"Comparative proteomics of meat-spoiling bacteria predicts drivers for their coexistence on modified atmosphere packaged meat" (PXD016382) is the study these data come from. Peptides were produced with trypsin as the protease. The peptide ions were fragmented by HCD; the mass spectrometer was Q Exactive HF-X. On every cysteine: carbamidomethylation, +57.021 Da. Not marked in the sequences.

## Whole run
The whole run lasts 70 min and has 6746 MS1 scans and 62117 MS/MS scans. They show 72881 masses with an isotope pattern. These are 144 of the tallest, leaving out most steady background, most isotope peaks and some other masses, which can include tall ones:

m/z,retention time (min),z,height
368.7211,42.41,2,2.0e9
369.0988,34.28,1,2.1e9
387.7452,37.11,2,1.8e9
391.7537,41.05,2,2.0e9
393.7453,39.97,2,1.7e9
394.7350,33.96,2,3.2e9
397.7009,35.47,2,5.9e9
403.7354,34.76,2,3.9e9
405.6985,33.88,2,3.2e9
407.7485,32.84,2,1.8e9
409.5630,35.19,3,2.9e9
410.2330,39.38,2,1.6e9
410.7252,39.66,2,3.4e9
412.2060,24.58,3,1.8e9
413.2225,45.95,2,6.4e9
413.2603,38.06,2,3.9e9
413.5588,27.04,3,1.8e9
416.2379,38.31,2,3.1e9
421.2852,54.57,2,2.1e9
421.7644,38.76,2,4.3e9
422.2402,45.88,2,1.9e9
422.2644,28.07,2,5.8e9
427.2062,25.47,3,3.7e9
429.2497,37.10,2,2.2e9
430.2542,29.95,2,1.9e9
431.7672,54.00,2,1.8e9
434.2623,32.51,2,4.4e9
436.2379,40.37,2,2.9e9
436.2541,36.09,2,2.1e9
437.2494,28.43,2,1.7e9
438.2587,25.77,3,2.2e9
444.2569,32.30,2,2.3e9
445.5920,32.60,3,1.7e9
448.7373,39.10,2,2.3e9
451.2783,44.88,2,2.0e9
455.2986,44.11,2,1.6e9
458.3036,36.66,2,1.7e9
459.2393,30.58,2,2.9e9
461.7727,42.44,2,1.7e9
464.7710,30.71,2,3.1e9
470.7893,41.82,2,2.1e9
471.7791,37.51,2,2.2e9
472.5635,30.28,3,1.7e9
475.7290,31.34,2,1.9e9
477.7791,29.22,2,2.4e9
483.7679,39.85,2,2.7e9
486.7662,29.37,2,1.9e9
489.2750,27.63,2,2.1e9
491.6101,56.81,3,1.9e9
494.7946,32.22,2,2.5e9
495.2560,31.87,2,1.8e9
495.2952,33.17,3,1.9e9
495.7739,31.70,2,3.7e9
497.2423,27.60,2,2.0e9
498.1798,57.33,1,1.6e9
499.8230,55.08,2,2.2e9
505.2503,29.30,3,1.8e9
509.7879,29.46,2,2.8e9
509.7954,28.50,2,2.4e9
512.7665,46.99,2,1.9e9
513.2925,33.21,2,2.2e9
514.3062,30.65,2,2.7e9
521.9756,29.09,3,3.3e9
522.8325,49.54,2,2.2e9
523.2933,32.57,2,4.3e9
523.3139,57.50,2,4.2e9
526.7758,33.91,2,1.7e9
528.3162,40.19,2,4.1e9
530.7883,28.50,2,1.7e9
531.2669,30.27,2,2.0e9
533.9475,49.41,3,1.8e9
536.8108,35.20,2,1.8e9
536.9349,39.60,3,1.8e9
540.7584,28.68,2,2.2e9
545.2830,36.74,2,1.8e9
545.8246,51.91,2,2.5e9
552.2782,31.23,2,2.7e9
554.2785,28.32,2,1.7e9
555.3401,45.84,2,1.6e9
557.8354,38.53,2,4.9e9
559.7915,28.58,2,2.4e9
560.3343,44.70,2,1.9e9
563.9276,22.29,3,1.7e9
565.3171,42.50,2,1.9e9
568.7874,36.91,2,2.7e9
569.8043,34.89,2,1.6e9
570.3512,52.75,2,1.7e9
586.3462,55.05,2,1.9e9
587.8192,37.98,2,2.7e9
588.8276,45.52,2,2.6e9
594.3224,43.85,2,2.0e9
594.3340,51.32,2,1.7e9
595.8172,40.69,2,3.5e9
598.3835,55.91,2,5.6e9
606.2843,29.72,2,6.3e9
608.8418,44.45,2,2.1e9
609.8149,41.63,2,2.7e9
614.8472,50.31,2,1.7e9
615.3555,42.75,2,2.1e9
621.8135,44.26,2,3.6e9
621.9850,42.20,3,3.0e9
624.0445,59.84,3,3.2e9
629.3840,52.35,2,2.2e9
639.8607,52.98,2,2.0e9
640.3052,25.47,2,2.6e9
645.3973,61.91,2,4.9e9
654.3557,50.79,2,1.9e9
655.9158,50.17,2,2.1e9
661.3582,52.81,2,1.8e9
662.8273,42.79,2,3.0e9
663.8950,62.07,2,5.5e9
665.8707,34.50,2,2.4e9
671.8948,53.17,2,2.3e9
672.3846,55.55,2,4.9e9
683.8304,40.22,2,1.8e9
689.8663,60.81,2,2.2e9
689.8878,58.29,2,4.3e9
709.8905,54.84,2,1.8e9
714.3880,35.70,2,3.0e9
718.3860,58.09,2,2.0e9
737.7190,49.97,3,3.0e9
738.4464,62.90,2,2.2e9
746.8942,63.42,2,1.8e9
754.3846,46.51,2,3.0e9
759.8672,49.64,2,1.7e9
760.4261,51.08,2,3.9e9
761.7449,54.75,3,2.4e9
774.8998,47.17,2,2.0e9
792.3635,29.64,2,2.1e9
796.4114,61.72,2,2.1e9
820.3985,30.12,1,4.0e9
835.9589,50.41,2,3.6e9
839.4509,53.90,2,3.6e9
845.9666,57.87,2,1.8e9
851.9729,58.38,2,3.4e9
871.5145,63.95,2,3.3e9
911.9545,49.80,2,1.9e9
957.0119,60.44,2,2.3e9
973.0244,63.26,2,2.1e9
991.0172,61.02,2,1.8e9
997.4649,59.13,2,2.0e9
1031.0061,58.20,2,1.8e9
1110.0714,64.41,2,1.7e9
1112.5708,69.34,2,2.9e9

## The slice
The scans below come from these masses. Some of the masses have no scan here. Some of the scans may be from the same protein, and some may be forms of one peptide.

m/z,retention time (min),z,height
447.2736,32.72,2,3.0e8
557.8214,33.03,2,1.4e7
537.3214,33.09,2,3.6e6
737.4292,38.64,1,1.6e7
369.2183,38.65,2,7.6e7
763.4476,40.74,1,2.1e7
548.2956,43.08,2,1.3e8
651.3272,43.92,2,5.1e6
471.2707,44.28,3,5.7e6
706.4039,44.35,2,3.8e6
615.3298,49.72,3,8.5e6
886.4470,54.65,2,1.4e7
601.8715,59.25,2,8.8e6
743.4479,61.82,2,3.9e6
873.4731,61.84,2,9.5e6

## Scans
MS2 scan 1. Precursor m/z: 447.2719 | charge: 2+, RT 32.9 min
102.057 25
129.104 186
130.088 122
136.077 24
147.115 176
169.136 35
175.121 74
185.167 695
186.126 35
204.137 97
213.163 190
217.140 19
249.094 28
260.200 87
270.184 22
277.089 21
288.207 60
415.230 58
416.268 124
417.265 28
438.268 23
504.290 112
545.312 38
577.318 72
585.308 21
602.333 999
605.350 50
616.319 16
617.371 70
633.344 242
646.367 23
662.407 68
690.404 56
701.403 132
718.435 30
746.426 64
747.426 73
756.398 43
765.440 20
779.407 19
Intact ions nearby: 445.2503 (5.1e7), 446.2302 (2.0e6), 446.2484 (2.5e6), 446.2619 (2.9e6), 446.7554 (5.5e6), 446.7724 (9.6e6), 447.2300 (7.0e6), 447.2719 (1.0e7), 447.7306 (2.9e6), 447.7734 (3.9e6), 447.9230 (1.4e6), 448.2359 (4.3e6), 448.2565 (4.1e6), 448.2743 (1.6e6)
Best candidate: RSIYGLGK - 80%; alternatively RSIYGIGK - 10%
The I/L forms fit the peaks equally well.
From: Nitroreductase (CKN69_10415, A0A2R8A0D6)
Ion assignments (best match): {"y1-H2O": 129.10, "y1-NH3": 130.09, "imm(Y)": 136.08, "y1": 147.12, "y2-H2O": 186.13, "y2": 204.14, "parent-H2O++": 438.27, "b5": 577.32, "a6": 662.41, "b6": 690.40, "b7": 747.43}

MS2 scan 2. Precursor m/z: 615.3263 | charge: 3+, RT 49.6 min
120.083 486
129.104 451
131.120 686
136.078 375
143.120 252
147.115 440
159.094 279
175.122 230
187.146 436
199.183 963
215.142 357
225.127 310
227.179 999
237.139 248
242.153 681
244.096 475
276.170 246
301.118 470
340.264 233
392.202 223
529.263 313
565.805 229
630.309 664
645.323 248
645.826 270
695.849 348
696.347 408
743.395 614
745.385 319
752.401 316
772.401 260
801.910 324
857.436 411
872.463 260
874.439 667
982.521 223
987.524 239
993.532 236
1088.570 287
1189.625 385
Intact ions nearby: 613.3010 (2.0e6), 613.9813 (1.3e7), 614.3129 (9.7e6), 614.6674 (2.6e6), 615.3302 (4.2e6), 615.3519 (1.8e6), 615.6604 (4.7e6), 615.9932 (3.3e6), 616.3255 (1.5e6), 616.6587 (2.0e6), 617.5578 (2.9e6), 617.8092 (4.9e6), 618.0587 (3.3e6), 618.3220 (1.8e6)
Best candidate: IQNEGLTTLMITHNMK - 99%
From: ABC transporter ATP-binding protein (CKN69_10085, A0A7Z8CY70)
Ion assignments: {"y1-H2O": 129.10, "y1": 147.12, "b2-NH3": 225.13, "b2": 242.15, "int. NEG": 301.12, "y3": 392.20, "y4": 529.26, "y5": 630.31, "y6": 743.40, "y14++": 801.91, "y7": 874.44, "y8": 987.52, "y9": 1088.57, "y10": 1189.63}

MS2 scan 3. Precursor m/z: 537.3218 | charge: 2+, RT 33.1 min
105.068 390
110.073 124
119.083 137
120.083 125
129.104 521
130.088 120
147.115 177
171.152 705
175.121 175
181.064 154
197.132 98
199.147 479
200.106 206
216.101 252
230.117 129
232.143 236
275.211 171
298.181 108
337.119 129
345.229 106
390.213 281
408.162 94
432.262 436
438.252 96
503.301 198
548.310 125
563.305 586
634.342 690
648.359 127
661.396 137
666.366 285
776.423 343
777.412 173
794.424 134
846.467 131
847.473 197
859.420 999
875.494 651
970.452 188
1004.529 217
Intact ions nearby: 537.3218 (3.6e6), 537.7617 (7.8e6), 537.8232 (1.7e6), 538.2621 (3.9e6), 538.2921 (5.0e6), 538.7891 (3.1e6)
Best candidate: VVVDITGDKK - 99%
From: ABC transporter ATP-binding protein (CKN69_10085, A0A7Z8CY70)
Ion assignments: {"y1-H2O": 129.10, "y1-NH3": 130.09, "y1": 147.12, "a2": 171.15, "b2": 199.15, "y2": 275.21, "y8++": 438.25, "y5": 548.31, "y6": 661.40, "y7": 776.42, "y8": 875.49}

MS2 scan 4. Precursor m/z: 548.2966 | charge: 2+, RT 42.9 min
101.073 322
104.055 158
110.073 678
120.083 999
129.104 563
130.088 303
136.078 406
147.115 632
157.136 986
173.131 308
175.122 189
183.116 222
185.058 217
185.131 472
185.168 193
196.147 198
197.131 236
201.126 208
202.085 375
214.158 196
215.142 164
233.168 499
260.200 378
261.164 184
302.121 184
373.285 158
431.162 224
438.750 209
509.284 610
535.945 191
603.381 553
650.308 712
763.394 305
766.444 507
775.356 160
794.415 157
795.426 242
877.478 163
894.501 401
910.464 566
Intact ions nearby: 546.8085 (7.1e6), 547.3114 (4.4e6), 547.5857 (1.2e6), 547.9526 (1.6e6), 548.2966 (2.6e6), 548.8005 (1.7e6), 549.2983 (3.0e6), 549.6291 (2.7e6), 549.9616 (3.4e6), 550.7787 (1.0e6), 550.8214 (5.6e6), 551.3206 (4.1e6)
Best candidate: SNQYTELLK - 99%
From: Nitroreductase (CKN69_10415, A0A2R8A0D6)
Ion assignments: {"imm(Q)": 101.07, "y1-H2O": 129.10, "y1-NH3": 130.09, "imm(Y)": 136.08, "y1": 147.12, "b2-NH3": 185.06, "b2": 202.09, "y2": 260.20, "y3": 373.29, "y7-H2O++": 438.75, "y5": 603.38, "y6": 766.44, "y7-NH3": 877.48, "y7": 894.50}

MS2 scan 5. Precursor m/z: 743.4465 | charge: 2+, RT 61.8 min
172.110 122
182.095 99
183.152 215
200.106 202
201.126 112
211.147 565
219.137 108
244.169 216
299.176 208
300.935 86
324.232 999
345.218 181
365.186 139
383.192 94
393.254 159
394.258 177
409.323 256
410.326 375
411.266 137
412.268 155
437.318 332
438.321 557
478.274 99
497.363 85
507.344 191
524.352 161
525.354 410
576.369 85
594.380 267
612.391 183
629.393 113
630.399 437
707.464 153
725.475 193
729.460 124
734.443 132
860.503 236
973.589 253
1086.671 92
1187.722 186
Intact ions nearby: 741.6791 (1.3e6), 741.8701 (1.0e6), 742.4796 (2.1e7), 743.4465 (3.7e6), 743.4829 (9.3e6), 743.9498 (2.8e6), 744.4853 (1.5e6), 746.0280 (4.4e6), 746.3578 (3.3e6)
Best candidate: QAVTLLMATLVTPK - 99%
From: a variant or close relative of ABC transporter ATP-binding protein (CKN69_10085, A0A7Z8CY70)
Ion assignments: {"a2": 172.11, "b2-H2O": 182.10, "b2": 200.11, "y2": 244.17, "b3": 299.18, "y3": 345.22, "int. LVTP": 411.27, "y7": 729.46, "parent-H2O++": 734.44, "y8": 860.50, "y9": 973.59, "y10": 1086.67, "y11": 1187.72}

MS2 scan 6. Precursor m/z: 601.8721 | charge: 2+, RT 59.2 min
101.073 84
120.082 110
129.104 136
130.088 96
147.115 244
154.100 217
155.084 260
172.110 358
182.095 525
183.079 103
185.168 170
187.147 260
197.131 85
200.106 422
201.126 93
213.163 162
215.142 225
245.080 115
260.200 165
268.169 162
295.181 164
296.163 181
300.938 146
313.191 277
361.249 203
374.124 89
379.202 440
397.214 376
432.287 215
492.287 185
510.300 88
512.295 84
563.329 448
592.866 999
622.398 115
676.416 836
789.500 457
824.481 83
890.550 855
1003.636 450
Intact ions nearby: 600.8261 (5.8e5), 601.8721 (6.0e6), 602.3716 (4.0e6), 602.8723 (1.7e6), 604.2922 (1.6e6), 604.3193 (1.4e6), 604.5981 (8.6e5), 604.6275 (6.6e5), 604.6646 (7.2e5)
Best candidate: QAITLLMATLK - 99%
From: ABC transporter ATP-binding protein (CKN69_10085, A0A7Z8CY70)
Ion assignments: {"a1": 101.07, "y1-H2O": 129.10, "y1-NH3": 130.09, "y1": 147.12, "a2": 172.11, "b2-H2O": 182.10, "b2-NH3": 183.08, "int. IT-CO": 187.15, "int. IT-H2O": 197.13, "b2": 200.11, "int. IT": 215.14, "y2": 260.20, "b3-H2O": 295.18, "b3-NH3": 296.16, "b3": 313.19, "y3": 361.25, "b4-NH3": 397.21, "y4": 432.29, "b5-NH3": 510.30, "y5": 563.33, "parent-H2O++": 592.87, "b6-H2O": 622.40, "y6": 676.42, "y7": 789.50, "b8-H2O": 824.48, "y8": 890.55, "y9": 1003.64}

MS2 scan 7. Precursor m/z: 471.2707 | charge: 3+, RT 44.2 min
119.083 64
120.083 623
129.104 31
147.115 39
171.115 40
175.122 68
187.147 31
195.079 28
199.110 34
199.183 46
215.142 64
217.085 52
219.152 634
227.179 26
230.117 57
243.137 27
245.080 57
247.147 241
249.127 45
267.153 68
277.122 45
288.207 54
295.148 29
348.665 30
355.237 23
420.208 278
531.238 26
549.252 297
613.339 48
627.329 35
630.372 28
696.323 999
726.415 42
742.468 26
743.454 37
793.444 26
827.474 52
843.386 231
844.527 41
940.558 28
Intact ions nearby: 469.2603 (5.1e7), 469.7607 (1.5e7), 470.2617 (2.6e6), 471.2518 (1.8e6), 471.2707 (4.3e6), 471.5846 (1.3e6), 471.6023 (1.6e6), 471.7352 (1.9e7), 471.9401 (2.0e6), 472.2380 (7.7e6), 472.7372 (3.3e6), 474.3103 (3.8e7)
Best candidate: TQEILTLSHIEK - 90%
From: ABC transporter ATP-binding protein (CKN69_10085, A0A7Z8CY70)
Ion assignments: {"y1-H2O": 129.10, "y1": 147.12, "b2": 230.12, "y5": 613.34, "y7": 827.47, "y8": 940.56}

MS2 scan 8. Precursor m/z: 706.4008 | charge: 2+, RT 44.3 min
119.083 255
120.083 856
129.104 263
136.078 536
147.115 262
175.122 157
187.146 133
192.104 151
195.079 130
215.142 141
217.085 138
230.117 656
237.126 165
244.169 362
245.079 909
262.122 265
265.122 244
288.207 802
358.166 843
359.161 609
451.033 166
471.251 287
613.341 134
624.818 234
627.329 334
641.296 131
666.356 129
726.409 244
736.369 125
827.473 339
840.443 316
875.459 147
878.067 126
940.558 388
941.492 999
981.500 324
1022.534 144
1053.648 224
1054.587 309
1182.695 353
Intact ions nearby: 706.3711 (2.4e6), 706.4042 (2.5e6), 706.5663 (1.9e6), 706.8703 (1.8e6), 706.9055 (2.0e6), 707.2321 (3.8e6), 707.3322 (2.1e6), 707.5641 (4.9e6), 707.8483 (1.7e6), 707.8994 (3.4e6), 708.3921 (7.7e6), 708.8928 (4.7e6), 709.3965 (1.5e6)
Same neutral mass as scan 7, in a different charge state and at about the same time. The peaks in common include scan 7's b2, y1, y5, y7 and y8.
Best candidate: TQEILTLSHIEK - 99%
From: ABC transporter ATP-binding protein (CKN69_10085, A0A7Z8CY70)
Ion assignments: {"y1-H2O": 129.10, "y1": 147.12, "b2": 230.12, "b3": 359.16, "y5": 613.34, "y7": 827.47, "y8": 940.56, "y9": 1053.65, "y10": 1182.70}

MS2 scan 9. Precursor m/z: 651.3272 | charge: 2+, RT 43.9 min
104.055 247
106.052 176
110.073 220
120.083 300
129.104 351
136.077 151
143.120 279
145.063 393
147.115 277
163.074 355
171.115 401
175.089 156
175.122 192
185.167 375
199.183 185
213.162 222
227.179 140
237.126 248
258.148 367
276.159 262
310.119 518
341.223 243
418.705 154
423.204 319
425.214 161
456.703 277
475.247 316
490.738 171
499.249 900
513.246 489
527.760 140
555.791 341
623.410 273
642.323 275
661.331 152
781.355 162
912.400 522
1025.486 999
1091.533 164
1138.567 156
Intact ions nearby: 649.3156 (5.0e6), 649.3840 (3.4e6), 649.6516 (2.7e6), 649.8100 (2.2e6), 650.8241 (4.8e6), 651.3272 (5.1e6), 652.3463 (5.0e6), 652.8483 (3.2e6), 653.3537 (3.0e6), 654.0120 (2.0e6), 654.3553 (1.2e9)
Best candidate: DGHLKDDMLLGS as its M+1 isotope - 99%
From: ABC transporter ATP-binding protein (CKN69_10085, A0A7Z8CY70)
Ion assignments: {"imm(M)": 104.06, "y1": 106.05, "imm(H)": 110.07, "int. LG-CO": 143.12, "a2": 145.06, "y2": 163.07, "int. LG": 171.12, "int. LL-CO": 199.18, "int. LL": 227.18, "y3-H2O": 258.15, "y3": 276.16, "b3": 310.12, "b4": 423.20, "b8++": 456.70, "b9++": 513.25, "y10-H2O++": 555.79, "b7": 781.36, "b8": 912.40, "b9": 1025.49, "b10": 1138.57}

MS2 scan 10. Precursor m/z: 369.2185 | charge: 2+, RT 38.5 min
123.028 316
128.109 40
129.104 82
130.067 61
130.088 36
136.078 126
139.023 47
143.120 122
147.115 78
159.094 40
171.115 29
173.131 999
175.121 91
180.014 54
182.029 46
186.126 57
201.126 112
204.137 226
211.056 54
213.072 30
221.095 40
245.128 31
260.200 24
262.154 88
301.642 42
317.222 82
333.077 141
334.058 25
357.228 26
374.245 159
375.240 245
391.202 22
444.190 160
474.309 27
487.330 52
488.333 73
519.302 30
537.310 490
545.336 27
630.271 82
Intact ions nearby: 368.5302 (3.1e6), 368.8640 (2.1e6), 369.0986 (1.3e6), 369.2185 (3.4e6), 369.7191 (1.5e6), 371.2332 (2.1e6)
Best candidate: SIYGLGK - 85%; alternatively SIYGIGK - 15%
The I/L forms fit the peaks equally well.
From: Nitroreductase (CKN69_10415, A0A2R8A0D6)
Ion assignments (best match): {"y1-H2O": 129.10, "y1-NH3": 130.09, "imm(Y)": 136.08, "int. GL-CO": 143.12, "y1": 147.12, "int. GL": 171.12, "a2": 173.13, "y2-H2O": 186.13, "b2": 201.13, "y2": 204.14, "int. YG": 221.10, "y3": 317.22, "y4": 374.25, "int. YGLG": 391.20, "y5": 537.31}
Another precursor seems to contribute: DRGDWVISR, charge 3, m/z 368.53; its peaks: y1 175.12, y2 262.15, y3 375.24, b4 444.19, y4 474.31, b5 630.27

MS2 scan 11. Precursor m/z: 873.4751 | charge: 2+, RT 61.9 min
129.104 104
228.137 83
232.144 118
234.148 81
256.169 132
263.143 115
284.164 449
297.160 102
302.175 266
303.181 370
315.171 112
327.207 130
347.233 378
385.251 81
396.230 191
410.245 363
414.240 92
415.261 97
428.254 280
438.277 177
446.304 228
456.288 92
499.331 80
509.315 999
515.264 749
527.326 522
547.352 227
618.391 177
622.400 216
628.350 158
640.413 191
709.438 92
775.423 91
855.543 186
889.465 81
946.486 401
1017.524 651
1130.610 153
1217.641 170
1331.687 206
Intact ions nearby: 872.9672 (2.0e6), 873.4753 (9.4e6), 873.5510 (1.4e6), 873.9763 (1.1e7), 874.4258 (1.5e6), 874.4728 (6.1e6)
Best candidate: STLLNSIAGNFLPDAGR - 99%
From: ABC transporter ATP-binding protein (CKN69_10085, A0A7Z8CY70)
Ion assignments: {"int. LN": 228.14, "y2": 232.14, "b3-H2O": 284.16, "int. LNS-H2O": 297.16, "b3": 302.18, "y3": 303.18, "int. LNS": 315.17, "b4": 415.26, "int. LLNS": 428.25, "y5": 515.26, "y6": 628.35, "y7": 775.42, "y8": 889.47, "y9": 946.49, "y10": 1017.52, "y11": 1130.61, "y12": 1217.64, "y13": 1331.69}

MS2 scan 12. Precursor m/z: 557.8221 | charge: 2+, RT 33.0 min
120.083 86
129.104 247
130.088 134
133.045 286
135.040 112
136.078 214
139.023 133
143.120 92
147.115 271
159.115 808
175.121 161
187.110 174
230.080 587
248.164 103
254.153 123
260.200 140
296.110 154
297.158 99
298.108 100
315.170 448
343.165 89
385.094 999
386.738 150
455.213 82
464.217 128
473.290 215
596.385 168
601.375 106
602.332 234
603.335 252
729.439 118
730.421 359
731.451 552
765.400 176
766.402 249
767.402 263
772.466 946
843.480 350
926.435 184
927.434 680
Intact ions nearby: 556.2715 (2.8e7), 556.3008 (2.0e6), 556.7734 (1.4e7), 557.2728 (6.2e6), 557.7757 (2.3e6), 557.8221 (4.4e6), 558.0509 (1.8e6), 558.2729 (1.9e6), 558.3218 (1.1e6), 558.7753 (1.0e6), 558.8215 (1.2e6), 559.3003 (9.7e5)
Best candidate: GTINQNQVLK - 90%
From: ABC transporter ATP-binding protein (CKN69_10085, A0A7Z8CY70)
Ion assignments: {"y1-H2O": 129.10, "y1-NH3": 130.09, "y1": 147.12, "b3-H2O": 254.15, "y2": 260.20, "y5": 601.38, "y6": 729.44, "y7": 843.48}

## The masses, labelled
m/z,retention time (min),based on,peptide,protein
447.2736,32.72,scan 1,RSIYGLGK (I or L uncertain),Nitroreductase (A0A2R8A0D6)
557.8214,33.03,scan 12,GTINQNQVLK,ABC transporter ATP-binding protein (A0A7Z8CY70)
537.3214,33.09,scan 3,VVVDITGDKK,ABC transporter ATP-binding protein (A0A7Z8CY70)
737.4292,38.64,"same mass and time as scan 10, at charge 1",SIYGLGK,Nitroreductase (A0A2R8A0D6)
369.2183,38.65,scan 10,SIYGLGK,Nitroreductase (A0A2R8A0D6)
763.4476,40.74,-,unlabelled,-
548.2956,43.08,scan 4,SNQYTELLK,Nitroreductase (A0A2R8A0D6)
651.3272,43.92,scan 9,DGHLKDDMLLGS as its M+1 isotope,ABC transporter ATP-binding protein (A0A7Z8CY70)
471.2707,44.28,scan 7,TQEILTLSHIEK,ABC transporter ATP-binding protein (A0A7Z8CY70)
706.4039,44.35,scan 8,TQEILTLSHIEK,ABC transporter ATP-binding protein (A0A7Z8CY70)
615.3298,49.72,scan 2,IQNEGLTTLMITHNMK,ABC transporter ATP-binding protein (A0A7Z8CY70)
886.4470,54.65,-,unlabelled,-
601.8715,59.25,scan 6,QAITLLMATLK,ABC transporter ATP-binding protein (A0A7Z8CY70)
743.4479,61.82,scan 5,QAVTLLMATLVTPK,a variant or close relative of ABC transporter ATP-binding protein (A0A7Z8CY70)
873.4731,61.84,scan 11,STLLNSIAGNFLPDAGR,ABC transporter ATP-binding protein (A0A7Z8CY70)

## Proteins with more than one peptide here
- Scans 1, 4 and 10: 3 peptides of Nitroreductase (CKN69_10415, A0A2R8A0D6). These scans cover residues 2-10 and 13-20 of its 199 residues.
- Scans 2, 3, 5, 6, 7, 8, 9, 11 and 12: 8 peptides of ABC transporter ATP-binding protein (CKN69_10085, A0A7Z8CY70) or of its close relatives.